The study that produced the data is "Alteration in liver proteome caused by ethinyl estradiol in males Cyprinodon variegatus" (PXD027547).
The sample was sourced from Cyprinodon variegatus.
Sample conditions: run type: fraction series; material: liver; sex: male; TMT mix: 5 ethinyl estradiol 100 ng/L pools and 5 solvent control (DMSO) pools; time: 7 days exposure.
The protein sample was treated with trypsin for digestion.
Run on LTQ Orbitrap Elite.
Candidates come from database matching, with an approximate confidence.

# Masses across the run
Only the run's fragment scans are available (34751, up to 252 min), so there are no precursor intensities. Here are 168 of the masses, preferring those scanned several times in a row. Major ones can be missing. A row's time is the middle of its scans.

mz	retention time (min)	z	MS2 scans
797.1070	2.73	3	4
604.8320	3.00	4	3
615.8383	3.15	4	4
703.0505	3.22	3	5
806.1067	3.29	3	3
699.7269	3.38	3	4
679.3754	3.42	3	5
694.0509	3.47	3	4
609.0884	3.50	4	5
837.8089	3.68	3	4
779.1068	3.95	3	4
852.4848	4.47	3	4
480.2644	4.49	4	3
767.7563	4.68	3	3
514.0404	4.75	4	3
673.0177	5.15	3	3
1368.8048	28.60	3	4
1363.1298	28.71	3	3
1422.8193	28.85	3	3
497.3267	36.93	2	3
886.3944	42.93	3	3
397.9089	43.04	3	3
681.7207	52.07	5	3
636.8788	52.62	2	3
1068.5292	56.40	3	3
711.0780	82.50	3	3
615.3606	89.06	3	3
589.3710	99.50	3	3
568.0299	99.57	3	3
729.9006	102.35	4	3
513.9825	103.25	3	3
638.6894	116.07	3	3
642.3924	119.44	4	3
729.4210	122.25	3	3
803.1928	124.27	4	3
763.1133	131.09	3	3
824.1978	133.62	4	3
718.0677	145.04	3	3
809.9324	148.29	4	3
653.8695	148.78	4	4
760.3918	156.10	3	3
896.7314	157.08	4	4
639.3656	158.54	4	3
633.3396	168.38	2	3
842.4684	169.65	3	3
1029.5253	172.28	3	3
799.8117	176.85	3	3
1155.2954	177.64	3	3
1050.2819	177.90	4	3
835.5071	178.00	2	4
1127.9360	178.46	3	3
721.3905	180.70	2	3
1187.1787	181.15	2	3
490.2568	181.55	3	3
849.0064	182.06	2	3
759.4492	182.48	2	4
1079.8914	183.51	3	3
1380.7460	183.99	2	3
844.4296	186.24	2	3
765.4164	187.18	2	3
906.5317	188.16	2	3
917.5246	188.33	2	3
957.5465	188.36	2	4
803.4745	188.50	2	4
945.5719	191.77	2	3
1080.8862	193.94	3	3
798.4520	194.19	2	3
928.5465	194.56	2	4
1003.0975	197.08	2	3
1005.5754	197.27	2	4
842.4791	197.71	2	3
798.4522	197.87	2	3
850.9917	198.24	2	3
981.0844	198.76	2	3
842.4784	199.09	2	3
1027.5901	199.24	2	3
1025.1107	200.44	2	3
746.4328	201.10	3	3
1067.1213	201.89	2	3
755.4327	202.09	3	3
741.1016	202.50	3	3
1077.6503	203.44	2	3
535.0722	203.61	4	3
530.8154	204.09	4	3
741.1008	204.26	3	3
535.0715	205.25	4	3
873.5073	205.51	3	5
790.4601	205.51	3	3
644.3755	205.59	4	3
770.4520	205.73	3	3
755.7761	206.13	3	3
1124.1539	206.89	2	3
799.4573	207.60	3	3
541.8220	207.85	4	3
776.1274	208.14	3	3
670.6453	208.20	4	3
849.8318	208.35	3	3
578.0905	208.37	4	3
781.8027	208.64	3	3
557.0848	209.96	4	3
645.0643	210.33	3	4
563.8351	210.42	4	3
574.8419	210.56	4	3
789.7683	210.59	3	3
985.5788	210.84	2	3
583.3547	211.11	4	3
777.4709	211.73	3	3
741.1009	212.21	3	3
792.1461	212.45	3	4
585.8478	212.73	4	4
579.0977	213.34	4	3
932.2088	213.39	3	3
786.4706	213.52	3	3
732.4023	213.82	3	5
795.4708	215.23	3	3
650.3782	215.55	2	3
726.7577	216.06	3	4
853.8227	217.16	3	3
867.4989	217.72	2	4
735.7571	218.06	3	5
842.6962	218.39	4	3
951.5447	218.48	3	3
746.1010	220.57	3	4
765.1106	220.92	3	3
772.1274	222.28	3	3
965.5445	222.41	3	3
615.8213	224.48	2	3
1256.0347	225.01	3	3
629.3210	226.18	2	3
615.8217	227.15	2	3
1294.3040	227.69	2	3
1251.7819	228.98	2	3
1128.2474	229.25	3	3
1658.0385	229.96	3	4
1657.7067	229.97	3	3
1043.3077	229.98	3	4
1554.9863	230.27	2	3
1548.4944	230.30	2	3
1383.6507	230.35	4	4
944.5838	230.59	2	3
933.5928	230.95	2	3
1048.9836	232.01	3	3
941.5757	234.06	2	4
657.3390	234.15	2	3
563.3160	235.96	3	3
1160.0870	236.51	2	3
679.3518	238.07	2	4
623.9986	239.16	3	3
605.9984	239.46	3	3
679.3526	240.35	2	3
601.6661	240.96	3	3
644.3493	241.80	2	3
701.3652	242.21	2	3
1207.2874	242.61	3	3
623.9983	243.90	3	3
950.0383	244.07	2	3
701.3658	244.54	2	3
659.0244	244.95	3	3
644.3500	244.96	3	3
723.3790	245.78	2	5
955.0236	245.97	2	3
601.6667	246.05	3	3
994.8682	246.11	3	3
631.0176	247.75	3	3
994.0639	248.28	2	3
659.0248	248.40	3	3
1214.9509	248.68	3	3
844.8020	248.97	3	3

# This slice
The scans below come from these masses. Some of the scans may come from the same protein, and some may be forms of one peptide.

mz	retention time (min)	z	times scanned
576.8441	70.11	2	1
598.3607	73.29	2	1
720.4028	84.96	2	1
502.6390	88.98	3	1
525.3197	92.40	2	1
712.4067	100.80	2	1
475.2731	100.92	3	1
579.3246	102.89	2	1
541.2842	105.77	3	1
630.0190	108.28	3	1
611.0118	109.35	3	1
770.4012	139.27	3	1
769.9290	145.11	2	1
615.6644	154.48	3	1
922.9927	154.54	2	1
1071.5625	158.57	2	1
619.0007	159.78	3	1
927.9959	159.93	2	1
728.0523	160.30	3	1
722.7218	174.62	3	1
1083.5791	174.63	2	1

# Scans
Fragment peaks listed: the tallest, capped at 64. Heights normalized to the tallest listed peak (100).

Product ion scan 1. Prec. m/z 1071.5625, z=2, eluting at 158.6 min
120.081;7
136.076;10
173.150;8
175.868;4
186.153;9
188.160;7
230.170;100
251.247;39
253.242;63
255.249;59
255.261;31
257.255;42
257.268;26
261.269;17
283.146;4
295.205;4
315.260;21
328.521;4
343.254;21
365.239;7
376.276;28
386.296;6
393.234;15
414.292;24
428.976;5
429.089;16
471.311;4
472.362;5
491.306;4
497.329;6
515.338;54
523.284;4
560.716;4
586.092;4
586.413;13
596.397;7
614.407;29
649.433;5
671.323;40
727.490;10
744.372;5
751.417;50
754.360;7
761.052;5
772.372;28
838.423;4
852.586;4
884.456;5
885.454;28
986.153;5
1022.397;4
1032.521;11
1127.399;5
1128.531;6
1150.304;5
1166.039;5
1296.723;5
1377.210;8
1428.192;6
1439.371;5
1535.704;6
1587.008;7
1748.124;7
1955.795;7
Fragment annotation:
376.276  y1 +K(tmt)
491.306  y2 +D
751.417  y4 +PY
393.234  b1 +(tmt)-Y
671.323  b3 +YD
772.372  b4 +T
885.454  b5 +I
1032.521  b6 +F
754.360  b4-H2O
365.239  a1
744.372  a4
120.081  F immonium
136.076  Y immonium
230.170  intact tag
Putative peptide: (tmt)-YYDTIFYPVPYDK(tmt)
P(correct): 0.99
Protein: glucuronosyltransferase (A0A3Q2GNB6)

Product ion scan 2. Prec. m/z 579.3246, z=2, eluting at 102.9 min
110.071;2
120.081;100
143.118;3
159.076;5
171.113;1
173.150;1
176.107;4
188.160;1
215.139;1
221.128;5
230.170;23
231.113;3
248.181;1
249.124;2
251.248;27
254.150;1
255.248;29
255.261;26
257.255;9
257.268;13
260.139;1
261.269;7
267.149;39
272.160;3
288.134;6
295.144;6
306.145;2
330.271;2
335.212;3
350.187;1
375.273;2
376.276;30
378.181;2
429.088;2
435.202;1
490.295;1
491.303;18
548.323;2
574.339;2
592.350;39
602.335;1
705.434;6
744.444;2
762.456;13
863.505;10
Fragment annotation:
376.276  y1 +K(tmt)
491.303  y2 +D
592.350  y3 +T
705.434  y4 +L
762.456  y5 +G
863.505  y6 +T
295.144  b2 +FF
574.339  y3-H2O
744.444  y5-H2O
378.181  b3-H2O
435.202  b4-H2O
267.149  a2
143.118  GL-CO internal
159.076  TG internal
171.113  GL internal
215.139  LT internal
221.128  FT-CO internal
231.113  FT-H2O internal
249.124  FT internal
254.150  TGL-H2O internal
272.160  TGL internal
288.134  FTG-H2O internal
306.145  FTG internal
120.081  F immonium
230.170  intact tag
Putative peptide: FFTGLTDK(tmt)
P(correct): 0.99
Protein: glucuronosyltransferase (A0A3Q2GNB6)

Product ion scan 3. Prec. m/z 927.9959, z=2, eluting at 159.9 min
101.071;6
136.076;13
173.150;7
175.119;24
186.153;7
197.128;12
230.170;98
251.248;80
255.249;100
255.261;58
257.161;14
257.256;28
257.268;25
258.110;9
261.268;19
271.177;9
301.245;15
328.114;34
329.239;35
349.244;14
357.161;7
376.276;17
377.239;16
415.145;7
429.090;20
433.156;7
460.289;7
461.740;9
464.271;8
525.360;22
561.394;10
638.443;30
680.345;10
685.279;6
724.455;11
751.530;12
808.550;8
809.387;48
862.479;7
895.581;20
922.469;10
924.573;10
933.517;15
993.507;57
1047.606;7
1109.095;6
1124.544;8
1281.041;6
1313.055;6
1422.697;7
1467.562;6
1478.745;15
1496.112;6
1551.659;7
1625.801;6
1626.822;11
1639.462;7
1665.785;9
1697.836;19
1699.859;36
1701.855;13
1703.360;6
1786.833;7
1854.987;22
Fragment annotation:
175.119  y1 +R
460.289  y4 +TAL
862.479  y8
933.517  y9 +A
1478.745  y14
377.239  b1 +(tmt)-F
464.271  b2 +S
680.345  b4 +SE
809.387  b5 +E
922.469  b6 +I
993.507  b7 +A
1124.544  b8 +M
271.177  y2-NH3
349.244  a1
1854.987  precursor
433.156  SSEE internal
230.170  intact tag
Putative peptide: (tmt)-FSSEEIAMATVTALR
P(correct): 0.99
Protein: Fructose-bisphosphate aldolase (A0A3Q2CGC9)

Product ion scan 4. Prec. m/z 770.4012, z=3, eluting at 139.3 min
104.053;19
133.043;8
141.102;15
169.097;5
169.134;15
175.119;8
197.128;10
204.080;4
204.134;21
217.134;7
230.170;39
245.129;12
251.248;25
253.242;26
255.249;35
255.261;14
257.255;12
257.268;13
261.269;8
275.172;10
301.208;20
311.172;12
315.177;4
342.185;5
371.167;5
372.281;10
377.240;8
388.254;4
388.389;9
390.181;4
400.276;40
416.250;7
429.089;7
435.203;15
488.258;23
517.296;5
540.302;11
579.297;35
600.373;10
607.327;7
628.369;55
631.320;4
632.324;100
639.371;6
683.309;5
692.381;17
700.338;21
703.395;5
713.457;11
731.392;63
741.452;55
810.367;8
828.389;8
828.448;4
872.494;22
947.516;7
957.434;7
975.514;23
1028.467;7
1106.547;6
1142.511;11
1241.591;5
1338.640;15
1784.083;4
Fragment annotation:
175.119  y1 +R
488.258  y4 +NAQ
700.338  y6 +PD
828.389  y7 +Q
957.434  y8 +E
1028.467  y9 +A
1142.511  y10 +N
1241.591  y11 +V
1338.640  y12 +P
301.208  b1 +(tmt)-A
400.276  b2 +V
628.369  b4 +PM
741.452  b5 +L
872.494  b6 +M
683.309  y6-NH3
372.281  a2
600.373  a4
713.457  a5
311.172  PVN internal
342.185  PML internal
104.053  M immonium
230.170  intact tag
Putative peptide: (tmt)-AVPMLMVPVNAEQPDNAQR
P(correct): 0.99
Protein: glucuronosyltransferase (A0A3Q2GNB6)

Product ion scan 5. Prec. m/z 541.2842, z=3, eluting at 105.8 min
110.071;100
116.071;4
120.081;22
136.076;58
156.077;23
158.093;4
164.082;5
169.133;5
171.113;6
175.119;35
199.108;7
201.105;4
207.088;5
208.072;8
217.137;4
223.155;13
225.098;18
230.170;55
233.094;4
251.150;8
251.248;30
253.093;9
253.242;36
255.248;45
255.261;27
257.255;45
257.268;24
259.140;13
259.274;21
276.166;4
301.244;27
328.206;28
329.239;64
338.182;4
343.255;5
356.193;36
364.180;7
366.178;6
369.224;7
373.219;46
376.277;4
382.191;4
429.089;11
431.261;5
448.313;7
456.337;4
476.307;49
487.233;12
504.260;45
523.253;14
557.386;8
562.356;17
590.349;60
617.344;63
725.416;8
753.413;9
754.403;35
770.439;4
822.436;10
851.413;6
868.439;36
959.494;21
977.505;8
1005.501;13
Fragment annotation:
175.119  y1 +R
276.166  y2 +T
373.219  y3 +P
504.260  y4 +M
617.344  y5 +L
754.403  y6 +H
329.239  b1 +(tmt)-V
476.307  b2 +F
590.349  b3 +N
753.413  b4 +Y
868.439  b5 +N(deam)
1005.501  b6 +H
158.093  y1-NH3
259.140  y2-NH3
356.193  y3-NH3
487.233  y4-NH3
851.413  b5-NH3
301.244  a1
448.313  a2
562.356  a3
725.416  a4
977.505  a6
171.113  PT-CO internal
199.108  PT internal
223.155  HL-CO internal
225.098  N(deam)H-CO internal
251.150  HL internal
253.093  N(deam)H internal
366.178  N(deam)HL internal
382.191  HLM internal
110.071  H immonium
120.081  F immonium
136.076  Y immonium
230.170  intact tag
Putative peptide: (tmt)-VFNYN(deam)HLMPTR
P(correct): 0.99
Protein: 60S ribosomal protein L27 (A0A3Q2D2Q8)

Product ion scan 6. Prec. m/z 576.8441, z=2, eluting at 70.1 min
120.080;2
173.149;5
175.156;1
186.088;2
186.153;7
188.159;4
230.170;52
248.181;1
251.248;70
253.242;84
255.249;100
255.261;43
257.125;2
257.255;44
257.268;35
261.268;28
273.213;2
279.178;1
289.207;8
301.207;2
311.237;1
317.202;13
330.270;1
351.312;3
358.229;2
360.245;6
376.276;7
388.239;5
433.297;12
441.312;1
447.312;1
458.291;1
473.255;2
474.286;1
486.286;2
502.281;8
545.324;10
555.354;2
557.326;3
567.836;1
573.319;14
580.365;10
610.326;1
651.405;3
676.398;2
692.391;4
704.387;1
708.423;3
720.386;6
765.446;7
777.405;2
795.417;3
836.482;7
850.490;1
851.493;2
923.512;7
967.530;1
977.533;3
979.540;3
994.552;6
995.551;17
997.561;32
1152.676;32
Fragment annotation:
376.276  y1 +K(tmt)
433.297  y2 +G
580.365  y3 +F
651.405  y4 +A
708.423  y5 +G
765.446  y6 +G
836.482  y7 +A
317.202  b1 +(tmt)-S
388.239  b2 +A
502.281  b4 +GG
573.319  b5 +A
720.386  b6 +F
777.405  b7 +G
289.207  a1
360.245  a2
474.286  a4
545.324  a5
692.391  a6
567.836  precursor-H2O²⁺
1152.676  precursor
120.080  F immonium
230.170  intact tag
Putative peptide: (tmt)-SAGGAFGK(tmt)
P(correct): 0.99
Protein: ATPase inhibitor, mitochondrial (A0A3Q2D9N0)

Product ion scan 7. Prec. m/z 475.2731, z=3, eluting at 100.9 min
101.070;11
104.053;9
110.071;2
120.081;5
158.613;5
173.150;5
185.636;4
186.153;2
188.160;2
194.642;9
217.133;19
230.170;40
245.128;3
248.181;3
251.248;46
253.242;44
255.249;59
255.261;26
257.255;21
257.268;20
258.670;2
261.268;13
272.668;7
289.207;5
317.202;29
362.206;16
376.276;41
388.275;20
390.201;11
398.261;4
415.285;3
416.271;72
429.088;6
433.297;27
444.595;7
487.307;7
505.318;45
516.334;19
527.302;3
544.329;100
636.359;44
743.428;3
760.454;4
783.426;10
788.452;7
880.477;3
Fragment annotation:
376.276  y1 +K(tmt)
505.318  y2 +E
636.359  y3 +M
783.426  y4 +F
880.477  y5 +P
317.202  b1 +(tmt)-S
416.271  b2 +V
544.329  b3 +Q
788.452  b5 +PF
487.307  y2-H2O
398.261  b2-H2O
527.302  b3-NH3
289.207  a1
388.275  a2
516.334  a3
760.454  a5
217.133  PF-CO internal
245.128  PF internal
101.070  Q immonium
104.053  M immonium
120.081  F immonium
230.170  intact tag
Putative peptide: (tmt)-SVQPFMEK(tmt)
P(correct): 0.99
Protein: glucuronosyltransferase (A0A3Q2GNB6)

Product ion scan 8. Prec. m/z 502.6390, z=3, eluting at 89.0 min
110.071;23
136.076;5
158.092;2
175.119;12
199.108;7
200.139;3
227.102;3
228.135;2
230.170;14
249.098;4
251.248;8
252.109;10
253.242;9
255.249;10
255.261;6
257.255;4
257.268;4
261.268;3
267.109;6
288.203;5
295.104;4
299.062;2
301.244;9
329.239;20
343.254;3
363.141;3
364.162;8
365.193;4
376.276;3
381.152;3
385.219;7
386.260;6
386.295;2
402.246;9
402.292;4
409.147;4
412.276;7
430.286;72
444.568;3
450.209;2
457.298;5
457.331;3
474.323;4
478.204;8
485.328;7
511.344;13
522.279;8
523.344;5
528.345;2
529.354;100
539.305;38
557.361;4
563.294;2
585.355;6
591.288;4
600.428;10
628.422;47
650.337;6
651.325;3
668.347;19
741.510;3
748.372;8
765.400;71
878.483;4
Fragment annotation:
175.119  y1 +R
288.203  y2 +L
402.246  y3 +N
539.305  y4 +H
668.347  y5 +E
765.400  y6 +P
878.483  y7 +I
329.239  b1 +(tmt)-V
430.286  b2 +T
529.354  b3 +V
628.422  b4 +V
741.510  b5 +I
158.092  y1-NH3
385.219  y3-NH3
522.279  y4-NH3
650.337  y5-H2O
651.325  y5-NH3
748.372  y6-NH3
412.276  b2-H2O
511.344  b3-H2O
301.244  a1
402.292  a2
600.428  a4
199.108  PE-CO internal
200.139  NL-CO internal
227.102  PE internal
228.135  NL internal
249.098  EH-H2O internal
252.109  HN internal
267.109  EH internal
363.141  EHN-H2O internal
364.162  PEH internal
365.193  HNL internal
381.152  EHN internal
478.204  PEHN internal
591.288  PEHNL internal
110.071  H immonium
230.170  intact tag
Putative peptide: (tmt)-VTVVIPEHNLR
P(correct): 0.99
Protein: glucuronosyltransferase (A0A3Q2GNB6)

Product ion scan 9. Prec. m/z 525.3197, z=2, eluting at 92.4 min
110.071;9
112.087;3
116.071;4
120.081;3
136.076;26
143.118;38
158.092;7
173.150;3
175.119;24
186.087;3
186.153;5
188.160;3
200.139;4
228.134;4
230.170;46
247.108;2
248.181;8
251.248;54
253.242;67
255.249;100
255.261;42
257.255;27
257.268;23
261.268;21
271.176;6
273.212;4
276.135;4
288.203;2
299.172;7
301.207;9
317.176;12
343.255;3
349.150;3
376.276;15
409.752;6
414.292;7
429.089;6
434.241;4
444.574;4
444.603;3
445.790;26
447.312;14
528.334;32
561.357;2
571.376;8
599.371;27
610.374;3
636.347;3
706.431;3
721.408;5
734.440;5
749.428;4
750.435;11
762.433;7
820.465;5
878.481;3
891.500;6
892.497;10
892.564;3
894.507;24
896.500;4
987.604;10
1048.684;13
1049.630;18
Fragment annotation:
175.119  y1 +R
288.203  y2 +L
636.347  y5 +NAY
749.428  y6 +L
301.207  b1 +(tmt)-A
414.292  b2 +L
528.334  b3 +N
599.371  b4 +A
762.433  b5 +Y
158.092  y1-NH3
271.176  y2-NH3
434.241  y3-NH3
273.212  a1
571.376  a4
734.440  a5
1049.630  precursor
112.087  R-NH3 immonium
136.076  Y immonium
230.170  intact tag
Putative peptide: (tmt)-ALNAYLR
P(correct): 0.99
Protein: Probable D-lactate dehydrogenase, mitochondrial (A0A3Q2G332)

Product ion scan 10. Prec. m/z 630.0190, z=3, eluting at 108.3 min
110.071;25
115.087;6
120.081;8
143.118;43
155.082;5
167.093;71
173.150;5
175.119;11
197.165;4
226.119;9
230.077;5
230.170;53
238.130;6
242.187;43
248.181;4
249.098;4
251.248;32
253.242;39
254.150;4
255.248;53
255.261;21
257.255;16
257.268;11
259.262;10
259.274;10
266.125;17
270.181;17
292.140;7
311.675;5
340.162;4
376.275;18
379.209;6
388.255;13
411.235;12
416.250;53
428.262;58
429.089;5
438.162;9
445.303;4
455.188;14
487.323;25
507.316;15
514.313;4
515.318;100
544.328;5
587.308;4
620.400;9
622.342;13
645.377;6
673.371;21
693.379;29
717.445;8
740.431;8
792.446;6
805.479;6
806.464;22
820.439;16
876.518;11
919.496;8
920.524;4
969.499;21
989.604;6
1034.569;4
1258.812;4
Fragment annotation:
175.119  y1 +R
428.262  y4 +PGV
622.342  y5 +H(cam)
311.675  y5²⁺
693.379  y6 +A
806.464  y7 +L
1034.569  y9 +DL
416.250  b1 +(tmt)-W
515.318  b2 +V
740.431  b4 +PQ
969.499  b6 +ND
411.235  y4-NH3
388.255  a1
487.323  a2
254.150  PGV internal
340.162  PQN internal
379.209  LAH(cam) internal
455.188  PQND internal
110.071  H immonium
230.170  intact tag
Putative peptide: (tmt)-WVPQNDLLAH(cam)PGVR
P(correct): 0.90
Protein: glucuronosyltransferase (A0A3Q2GNB6)

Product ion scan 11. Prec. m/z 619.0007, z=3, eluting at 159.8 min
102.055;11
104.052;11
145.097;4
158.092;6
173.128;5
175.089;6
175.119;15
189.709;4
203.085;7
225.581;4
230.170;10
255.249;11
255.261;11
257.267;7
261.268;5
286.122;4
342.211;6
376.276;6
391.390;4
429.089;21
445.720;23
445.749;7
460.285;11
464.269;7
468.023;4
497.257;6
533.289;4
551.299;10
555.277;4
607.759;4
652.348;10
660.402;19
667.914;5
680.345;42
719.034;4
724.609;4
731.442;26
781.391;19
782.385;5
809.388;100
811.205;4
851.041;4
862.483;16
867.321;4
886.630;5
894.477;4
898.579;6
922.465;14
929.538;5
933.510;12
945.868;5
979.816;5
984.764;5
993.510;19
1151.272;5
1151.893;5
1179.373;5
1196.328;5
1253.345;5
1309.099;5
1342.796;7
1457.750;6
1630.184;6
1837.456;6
The same neutral mass as scan 3, in a different charge state and at about the same time. Recurring here: scan 3's b4, b5, b6, b7, y1, y4, y8 and y9.
Fragment annotation:
175.119  y1 +R
460.285  y4 +TAL
660.402  y6 +TV
731.442  y7 +A
862.483  y8 +M
933.510  y9 +A
464.269  b2 +(tmt)-FS
551.299  b3 +S
680.345  b4 +E
809.388  b5 +E
922.465  b6 +I
993.510  b7 +A
158.092  y1-NH3
342.211  y3-NH3
533.289  b3-H2O
652.348  a4
781.391  a5
894.477  a6
175.089  AM-CO internal
203.085  AM internal
102.055  E immonium
104.052  M immonium
230.170  intact tag
Putative peptide: (tmt)-FSSEEIAMATVTALR
P(correct): 0.99
Protein: Fructose-bisphosphate aldolase (A0A3Q2CGC9)

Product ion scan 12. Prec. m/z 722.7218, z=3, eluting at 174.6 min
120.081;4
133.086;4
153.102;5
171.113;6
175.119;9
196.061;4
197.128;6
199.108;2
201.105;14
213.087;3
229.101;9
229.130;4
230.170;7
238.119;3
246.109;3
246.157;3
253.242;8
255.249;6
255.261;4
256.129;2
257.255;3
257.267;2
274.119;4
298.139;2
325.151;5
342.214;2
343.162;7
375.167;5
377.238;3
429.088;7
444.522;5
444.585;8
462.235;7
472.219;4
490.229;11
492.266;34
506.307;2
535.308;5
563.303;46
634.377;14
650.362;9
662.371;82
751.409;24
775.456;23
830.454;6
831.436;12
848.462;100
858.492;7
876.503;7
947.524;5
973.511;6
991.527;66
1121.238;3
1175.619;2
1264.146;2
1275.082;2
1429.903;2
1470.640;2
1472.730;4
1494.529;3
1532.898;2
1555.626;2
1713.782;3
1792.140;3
Fragment annotation:
175.119  y1 +R
246.157  y2 +A
506.307  y4 +FI
650.362  y6 +GS
751.409  y7 +T
848.462  y8 +P
947.524  y9 +V
1175.619  y11 +PM
377.238  b1 +(tmt)-F
492.266  b2 +D
563.303  b3 +A
662.371  b4 +V
775.456  b5 +L
876.503  b6 +T
991.527  b7 +D
229.130  y2-NH3
342.214  y3-NH3
830.454  y8-H2O
831.436  y8-NH3
858.492  b6-H2O
973.511  b7-H2O
535.308  a3
634.377  a4
171.113  AV internal
197.128  VP internal
199.108  PT internal
201.105  PM-CO internal
213.087  DP internal
229.101  PM internal
238.119  PTG-H2O internal
246.109  TGS internal
256.129  PTG internal
343.162  PTGS internal
490.229  PTGSF internal
120.081  F immonium
230.170  intact tag
Putative peptide: (tmt)-FDAVLTDPMVPTGSFIAR
P(correct): 0.99
Protein: glucuronosyltransferase (A0A3Q2GNB6)

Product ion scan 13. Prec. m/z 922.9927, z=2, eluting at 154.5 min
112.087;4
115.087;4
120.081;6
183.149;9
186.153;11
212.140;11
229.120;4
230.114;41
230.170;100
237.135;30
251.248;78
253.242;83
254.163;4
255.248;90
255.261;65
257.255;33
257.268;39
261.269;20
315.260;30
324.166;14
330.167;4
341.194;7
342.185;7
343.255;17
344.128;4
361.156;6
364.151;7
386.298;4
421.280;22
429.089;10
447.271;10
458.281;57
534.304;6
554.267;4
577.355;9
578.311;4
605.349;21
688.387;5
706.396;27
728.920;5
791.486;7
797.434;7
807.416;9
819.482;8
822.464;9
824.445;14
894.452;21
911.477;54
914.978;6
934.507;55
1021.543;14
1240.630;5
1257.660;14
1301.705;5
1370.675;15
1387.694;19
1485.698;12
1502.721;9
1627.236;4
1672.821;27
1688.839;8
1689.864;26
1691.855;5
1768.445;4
Fragment annotation:
230.114  y2 +PN
361.156  y3 +M
824.445  y7
911.477  y8 +S
1240.630  y11 +TLD
1387.694  y12 +F
1502.721  y13 +D
343.255  b1 +(tmt)-I
458.281  b2 +D
605.349  b3 +F
706.396  b4 +T
819.482  b5 +L
934.507  b6 +D
1021.543  b7 +S
344.128  y3-NH3
554.267  y5-NH3
807.416  y7-NH3
894.452  y8-NH3
1370.675  y12-NH3
1485.698  y13-NH3
688.387  b4-H2O
1257.660  b9-NH3
315.260  a1
577.355  a3
791.486  a5
330.167  TLD internal
341.194  SPR internal
342.185  PLM internal
364.151  DFT internal
112.087  R-NH3 immonium
120.081  F immonium
230.170  intact tag
Putative peptide: (tmt)-IDFTLDSPRPLMPN
P(correct): 0.99
Protein: glucuronosyltransferase (A0A3Q2GNB6)

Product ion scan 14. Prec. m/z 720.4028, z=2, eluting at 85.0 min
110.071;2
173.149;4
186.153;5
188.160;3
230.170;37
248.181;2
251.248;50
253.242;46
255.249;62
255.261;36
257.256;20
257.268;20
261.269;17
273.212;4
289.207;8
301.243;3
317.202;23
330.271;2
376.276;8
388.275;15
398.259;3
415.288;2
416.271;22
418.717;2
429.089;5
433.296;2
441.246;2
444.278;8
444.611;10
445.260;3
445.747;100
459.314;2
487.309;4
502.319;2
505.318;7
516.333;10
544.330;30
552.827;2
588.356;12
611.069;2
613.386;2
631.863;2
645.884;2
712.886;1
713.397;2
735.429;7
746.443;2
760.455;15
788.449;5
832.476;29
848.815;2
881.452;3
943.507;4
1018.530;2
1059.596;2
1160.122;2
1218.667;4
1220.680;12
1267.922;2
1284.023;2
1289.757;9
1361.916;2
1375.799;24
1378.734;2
Compared with scan 7, this peptide measures about 15.99 Da heavier. Shared peaks include that scan's b1, b2, b3, b5, y1 and y2.
Fragment annotation:
376.276  y1 +K(tmt)
505.318  y2 +E
317.202  b1 +(tmt)-S
416.271  b2 +V
544.330  b3 +Q
788.449  b5 +PF
487.309  y2-H2O
588.356  y3-CH4SO
735.429  y4-CH4SO
832.476  y5-CH4SO
398.259  b2-H2O
289.207  a1
388.275  a2
516.333  a3
760.455  a5
230.170  intact tag
Putative peptide: (tmt)-SVQPFM(ox)EK(tmt)
P(correct): 0.99
Protein: glucuronosyltransferase (A0A3Q2GNB6)

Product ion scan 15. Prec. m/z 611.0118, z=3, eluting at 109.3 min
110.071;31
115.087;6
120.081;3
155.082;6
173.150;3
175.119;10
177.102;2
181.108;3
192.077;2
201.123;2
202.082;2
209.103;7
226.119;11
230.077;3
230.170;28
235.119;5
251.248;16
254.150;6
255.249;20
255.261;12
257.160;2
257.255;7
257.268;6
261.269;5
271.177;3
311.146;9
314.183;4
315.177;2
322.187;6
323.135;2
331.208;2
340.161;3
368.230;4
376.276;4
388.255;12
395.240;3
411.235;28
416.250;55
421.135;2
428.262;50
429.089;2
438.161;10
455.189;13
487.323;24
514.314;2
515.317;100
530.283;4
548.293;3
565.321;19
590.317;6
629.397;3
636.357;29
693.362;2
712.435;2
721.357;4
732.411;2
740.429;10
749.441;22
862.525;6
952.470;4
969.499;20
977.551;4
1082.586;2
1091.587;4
Compared with scan 10, the neutral mass is about 57.02 Da lighter. Shared peaks include scan 10's b1, b2, b4, b6, y1 and y4. Moved by the same mass: scan 10's y5 to 565.321, y6 to 636.357, y7 to 749.441, y9 to 977.551.
Fragment annotation:
175.119  y1 +R
331.208  y3 +GV
428.262  y4 +P
565.321  y5 +H
636.357  y6 +A
749.441  y7 +L
862.525  y8 +L
977.551  y9 +D
1091.587  y10 +N
416.250  b1 +(tmt)-W
515.317  b2 +V
740.429  b4 +PQ
969.499  b6 +ND
1082.586  b7 +L
257.160  y2-NH3
314.183  y3-NH3
411.235  y4-NH3
548.293  y5-NH3
732.411  y7-NH3
952.470  b6-NH3
388.255  a1
487.323  a2
712.435  a4
155.082  PG internal
181.108  AH-CO internal
202.082  ND-CO internal
209.103  AH internal
226.119  PQ internal
230.077  ND internal
235.119  HP internal
254.150  PGV internal
322.187  LAH internal
340.161  PQN internal
455.189  PQND internal
110.071  H immonium
230.170  intact tag
Putative peptide: (tmt)-WVPQNDLLAHPGVR
P(correct): 0.99
Protein: glucuronosyltransferase (A0A3Q2GNB6)

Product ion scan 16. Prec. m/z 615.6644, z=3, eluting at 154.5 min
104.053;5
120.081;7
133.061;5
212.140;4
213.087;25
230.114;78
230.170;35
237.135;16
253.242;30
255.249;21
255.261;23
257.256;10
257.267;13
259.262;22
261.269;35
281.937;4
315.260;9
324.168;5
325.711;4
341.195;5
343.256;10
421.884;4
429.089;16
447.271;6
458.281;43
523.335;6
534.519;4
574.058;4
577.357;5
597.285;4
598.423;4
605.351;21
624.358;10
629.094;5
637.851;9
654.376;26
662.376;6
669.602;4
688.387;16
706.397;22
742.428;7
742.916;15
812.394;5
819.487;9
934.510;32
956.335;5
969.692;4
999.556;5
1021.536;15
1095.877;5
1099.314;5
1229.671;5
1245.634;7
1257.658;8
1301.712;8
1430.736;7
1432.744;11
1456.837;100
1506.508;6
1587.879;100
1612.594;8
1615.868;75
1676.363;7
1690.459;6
The same neutral mass as scan 13, at another charge and at about the same time. Shared peaks include that scan's b1, b2, b3, b4, b5, b6, b7 and y2.
Fragment annotation:
133.061  y1 +N
230.114  y2 +P
343.256  b1 +(tmt)-I
458.281  b2 +D
605.351  b3 +F
706.397  b4 +T
819.487  b5 +L
934.510  b6 +D
1021.536  b7 +S
637.851  b9²⁺ +PR
742.916  b11²⁺ +PL
1615.868  b12 +M
213.087  y2-NH3
688.387  b4-H2O
1257.658  b9-NH3
315.260  a1
577.357  a3
1587.879  a12
341.195  SPR internal
104.053  M immonium
120.081  F immonium
230.170  intact tag
Putative peptide: (tmt)-IDFTLDSPRPLMPN
P(correct): 0.99
Protein: glucuronosyltransferase (A0A3Q2GNB6)

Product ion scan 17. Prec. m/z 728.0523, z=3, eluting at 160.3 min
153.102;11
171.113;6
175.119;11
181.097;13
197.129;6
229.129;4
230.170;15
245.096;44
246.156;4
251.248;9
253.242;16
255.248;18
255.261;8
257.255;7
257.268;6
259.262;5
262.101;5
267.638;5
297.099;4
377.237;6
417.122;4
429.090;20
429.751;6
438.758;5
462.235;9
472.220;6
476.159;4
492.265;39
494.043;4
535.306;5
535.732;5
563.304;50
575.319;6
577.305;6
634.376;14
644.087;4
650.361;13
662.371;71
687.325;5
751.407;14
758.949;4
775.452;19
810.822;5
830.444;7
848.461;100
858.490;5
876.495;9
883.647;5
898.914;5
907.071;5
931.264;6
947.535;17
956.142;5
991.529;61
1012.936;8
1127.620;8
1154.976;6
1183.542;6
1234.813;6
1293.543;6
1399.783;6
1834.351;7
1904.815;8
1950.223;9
Against scan 12, the neutral mass is about 15.99 Da heavier. Shared peaks include that scan's b6, b7, y1, y2, y6, y7, y8 and y9.
Fragment annotation:
175.119  y1 +R
246.156  y2 +A
650.361  y6
751.407  y7 +T
848.461  y8 +P
947.535  y9 +V
377.237  b1 +(tmt)-F
492.265  b2 +D
563.304  b3 +A
662.371  b4 +V
775.452  b5 +L
876.495  b6 +T
991.529  b7 +D
229.129  y2-NH3
830.444  y8-H2O
1127.620  y11-CH4SO
858.490  b6-H2O
535.306  a3
634.376  a4
171.113  AV internal
197.129  VP internal
245.096  PM(ox) internal
230.170  intact tag
Putative peptide: (tmt)-FDAVLTDPM(ox)VPTGSFIAR
P(correct): 0.99
Protein: glucuronosyltransferase (A0A3Q2GNB6)

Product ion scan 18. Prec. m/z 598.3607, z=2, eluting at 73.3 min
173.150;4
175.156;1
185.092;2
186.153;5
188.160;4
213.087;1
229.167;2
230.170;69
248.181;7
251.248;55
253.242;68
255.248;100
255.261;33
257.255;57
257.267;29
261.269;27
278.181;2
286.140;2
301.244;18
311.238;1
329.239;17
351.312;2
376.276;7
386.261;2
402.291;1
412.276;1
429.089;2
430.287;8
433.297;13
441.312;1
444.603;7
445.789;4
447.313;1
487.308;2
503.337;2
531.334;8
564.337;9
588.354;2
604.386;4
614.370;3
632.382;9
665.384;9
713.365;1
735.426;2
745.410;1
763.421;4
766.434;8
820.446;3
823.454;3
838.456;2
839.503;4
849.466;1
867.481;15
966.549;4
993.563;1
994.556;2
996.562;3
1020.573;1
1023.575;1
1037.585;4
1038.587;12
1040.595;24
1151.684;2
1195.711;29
Fragment annotation:
376.276  y1 +K(tmt)
433.297  y2 +G
564.337  y3 +M
665.384  y4 +T
766.434  y5 +T
867.481  y6 +T
329.239  b1 +(tmt)-V
430.287  b2 +T
531.334  b3 +T
632.382  b4 +T
763.421  b5 +M
820.446  b6 +G
849.466  y6-H2O
412.276  b2-H2O
614.370  b4-H2O
745.410  b5-H2O
301.244  a1
402.291  a2
503.337  a3
604.386  a4
735.426  a5
1195.711  precursor
230.170  intact tag
Putative peptide: (tmt)-VTTTMGK(tmt)
P(correct): 0.99
Protein: 60S ribosomal protein L27 (A0A3Q2D2Q8)

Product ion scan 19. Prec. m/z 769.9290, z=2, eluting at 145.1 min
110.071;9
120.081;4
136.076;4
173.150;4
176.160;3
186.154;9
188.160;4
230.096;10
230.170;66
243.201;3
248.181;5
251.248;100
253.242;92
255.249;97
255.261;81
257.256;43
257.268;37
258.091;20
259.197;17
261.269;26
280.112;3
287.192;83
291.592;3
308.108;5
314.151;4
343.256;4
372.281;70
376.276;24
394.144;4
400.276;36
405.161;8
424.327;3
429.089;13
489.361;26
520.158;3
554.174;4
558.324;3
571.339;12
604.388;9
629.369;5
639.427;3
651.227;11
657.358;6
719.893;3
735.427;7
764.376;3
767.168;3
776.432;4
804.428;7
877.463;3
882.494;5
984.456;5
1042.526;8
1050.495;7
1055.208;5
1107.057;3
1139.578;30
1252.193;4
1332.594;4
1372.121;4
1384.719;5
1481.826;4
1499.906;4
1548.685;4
Fragment annotation:
376.276  y1 +K(tmt)
489.361  y2 +L
604.388  y3 +D
735.427  y4 +M
882.494  y5 +F
1042.526  y6 +C(cam)
1139.578  y7 +P
287.192  b1 +(tmt)-G
400.276  b2 +I
657.358  b4 +PC(cam)
804.428  b5 +F
1050.495  b7 +MD
259.197  a1
372.281  a2
776.432  a5
394.144  FMD internal
405.161  PC(cam)F internal
554.174  C(cam)FMD internal
651.227  PC(cam)FMD internal
120.081  F immonium
230.170  intact tag
Putative peptide: (tmt)-GIPC(cam)FMDLK(tmt)
P(correct): 0.99
Protein: glucuronosyltransferase (A0A3Q2GNB6)

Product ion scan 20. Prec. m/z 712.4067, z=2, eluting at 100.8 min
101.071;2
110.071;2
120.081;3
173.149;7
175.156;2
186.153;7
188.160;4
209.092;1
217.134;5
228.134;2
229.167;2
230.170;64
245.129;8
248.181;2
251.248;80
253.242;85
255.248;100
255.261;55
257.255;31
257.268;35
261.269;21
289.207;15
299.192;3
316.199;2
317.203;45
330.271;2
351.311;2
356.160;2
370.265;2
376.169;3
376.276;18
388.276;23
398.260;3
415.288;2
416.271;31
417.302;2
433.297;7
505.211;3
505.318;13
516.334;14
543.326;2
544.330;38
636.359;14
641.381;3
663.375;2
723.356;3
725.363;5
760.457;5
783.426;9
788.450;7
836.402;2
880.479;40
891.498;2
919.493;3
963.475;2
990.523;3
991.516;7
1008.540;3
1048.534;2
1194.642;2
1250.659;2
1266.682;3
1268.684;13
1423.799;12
The same neutral mass as scan 7, at another charge and at about the same time. Shared peaks include that scan's b2, b3, b5, y1, y2, y3, y4 and y5.
Fragment annotation:
376.276  y1 +K(tmt)
505.318  y2 +E
636.359  y3 +M
783.426  y4 +F
880.479  y5 +P
1008.540  y6 +Q
317.203  b1 +(tmt)-S
416.271  b2 +V
544.330  b3 +Q
641.381  b4 +P
788.450  b5 +F
919.493  b6 +M
1048.534  b7 +E
990.523  y6-H2O
991.516  y6-NH3
398.260  b2-H2O
289.207  a1
388.276  a2
516.334  a3
760.457  a5
891.498  a6
1423.799  precursor
376.169  PFM internal
505.211  PFME internal
101.071  Q immonium
120.081  F immonium
230.170  intact tag
Putative peptide: (tmt)-SVQPFMEK(tmt)
P(correct): 0.99
Protein: glucuronosyltransferase (A0A3Q2GNB6)

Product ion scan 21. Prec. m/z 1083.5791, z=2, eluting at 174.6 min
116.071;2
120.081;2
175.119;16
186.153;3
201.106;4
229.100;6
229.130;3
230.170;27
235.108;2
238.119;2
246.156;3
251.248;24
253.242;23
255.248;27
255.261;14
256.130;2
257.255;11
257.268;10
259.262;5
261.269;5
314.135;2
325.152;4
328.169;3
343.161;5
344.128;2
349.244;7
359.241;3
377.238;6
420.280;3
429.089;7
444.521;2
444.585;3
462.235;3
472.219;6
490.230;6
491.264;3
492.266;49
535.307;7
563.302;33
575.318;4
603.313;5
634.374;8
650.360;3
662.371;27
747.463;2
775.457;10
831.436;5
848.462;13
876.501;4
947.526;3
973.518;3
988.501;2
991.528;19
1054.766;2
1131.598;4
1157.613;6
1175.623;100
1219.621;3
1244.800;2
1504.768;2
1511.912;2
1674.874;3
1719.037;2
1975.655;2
The same neutral mass as scan 12, at another charge and at about the same time. The peaks in common include scan 12's b6, b7, y1, y2, y6, y8, y9 and y11.
Fragment annotation:
175.119  y1 +R
246.156  y2 +A
359.241  y3 +I
650.360  y6 +GSF
848.462  y8 +PT
947.526  y9 +V
1175.623  y11 +PM
1504.768  y14 +LTD
1674.874  y16 +AV
377.238  b1 +(tmt)-F
492.266  b2 +D
563.302  b3 +A
662.371  b4 +V
775.457  b5 +L
876.501  b6 +T
991.528  b7 +D
1219.621  b9 +PM
229.130  y2-NH3
831.436  y8-NH3
1157.613  y11-H2O
973.518  b7-H2O
349.244  a1
535.307  a3
634.374  a4
747.463  a5
201.106  PM-CO internal
229.100  PM internal
235.108  SF internal
238.119  PTG-H2O internal
256.130  PTG internal
314.135  TDP internal
328.169  PMV internal
343.161  PTGS internal
344.128  DPM internal
490.230  PTGSF internal
603.313  PTGSFI internal
120.081  F immonium
230.170  intact tag
Putative peptide: (tmt)-FDAVLTDPMVPTGSFIAR
P(correct): 0.99
Protein: glucuronosyltransferase (A0A3Q2GNB6)

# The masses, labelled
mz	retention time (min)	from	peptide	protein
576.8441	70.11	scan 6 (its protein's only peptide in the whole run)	(tmt)-SAGGAFGK(tmt)	ATPase inhibitor, mitochondrial (A0A3Q2D9N0) (rests on one peptide)
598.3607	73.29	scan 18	(tmt)-VTTTMGK(tmt)	60S ribosomal protein L27 (A0A3Q2D2Q8)
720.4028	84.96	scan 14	(tmt)-SVQPFM(ox)EK(tmt)	glucuronosyltransferase (A0A3Q2GNB6)
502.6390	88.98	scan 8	(tmt)-VTVVIPEHNLR	glucuronosyltransferase (A0A3Q2GNB6)
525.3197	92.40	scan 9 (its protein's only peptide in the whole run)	(tmt)-ALNAYLR	Probable D-lactate dehydrogenase, mitochondrial (A0A3Q2G332) (rests on one peptide)
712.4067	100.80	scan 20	(tmt)-SVQPFMEK(tmt)	glucuronosyltransferase (A0A3Q2GNB6)
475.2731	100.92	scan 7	(tmt)-SVQPFMEK(tmt)	glucuronosyltransferase (A0A3Q2GNB6)
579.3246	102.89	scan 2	FFTGLTDK(tmt)	glucuronosyltransferase (A0A3Q2GNB6)
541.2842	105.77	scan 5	(tmt)-VFNYN(deam)HLMPTR	60S ribosomal protein L27 (A0A3Q2D2Q8)
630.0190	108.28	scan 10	(tmt)-WVPQNDLLAH(cam)PGVR	glucuronosyltransferase (A0A3Q2GNB6)
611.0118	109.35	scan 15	(tmt)-WVPQNDLLAHPGVR	glucuronosyltransferase (A0A3Q2GNB6)
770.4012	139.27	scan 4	(tmt)-AVPMLMVPVNAEQPDNAQR	glucuronosyltransferase (A0A3Q2GNB6)
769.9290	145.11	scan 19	(tmt)-GIPC(cam)FMDLK(tmt)	glucuronosyltransferase (A0A3Q2GNB6)
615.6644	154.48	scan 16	(tmt)-IDFTLDSPRPLMPN	glucuronosyltransferase (A0A3Q2GNB6)
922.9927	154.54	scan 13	(tmt)-IDFTLDSPRPLMPN	glucuronosyltransferase (A0A3Q2GNB6)
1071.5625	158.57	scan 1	(tmt)-YYDTIFYPVPYDK(tmt)	glucuronosyltransferase (A0A3Q2GNB6)
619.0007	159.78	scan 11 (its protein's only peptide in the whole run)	(tmt)-FSSEEIAMATVTALR	Fructose-bisphosphate aldolase (A0A3Q2CGC9) (rests on one peptide)
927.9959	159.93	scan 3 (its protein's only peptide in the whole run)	(tmt)-FSSEEIAMATVTALR	Fructose-bisphosphate aldolase (A0A3Q2CGC9) (rests on one peptide)
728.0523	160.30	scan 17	(tmt)-FDAVLTDPM(ox)VPTGSFIAR	glucuronosyltransferase (A0A3Q2GNB6)
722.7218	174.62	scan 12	(tmt)-FDAVLTDPMVPTGSFIAR	glucuronosyltransferase (A0A3Q2GNB6)
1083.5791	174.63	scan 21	(tmt)-FDAVLTDPMVPTGSFIAR	glucuronosyltransferase (A0A3Q2GNB6)

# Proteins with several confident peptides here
- Scans 1, 2, 4, 7, 8, 10, 12, 13, 14, 15, 16, 17, 19, 20 and 21: 9 peptides of glucuronosyltransferase (A0A3Q2GNB6). These scans cover residues 86-96, 102-114, 131-138, 175-192, 204-212, 226-233, 288-301, 382-395 and 413-431 of its 552 residues.
- Scans 5 and 18: 2 peptides of 60S ribosomal protein L27 (A0A3Q2D2Q8). These scans cover residues 53-59 and 74-84 of its 136 residues.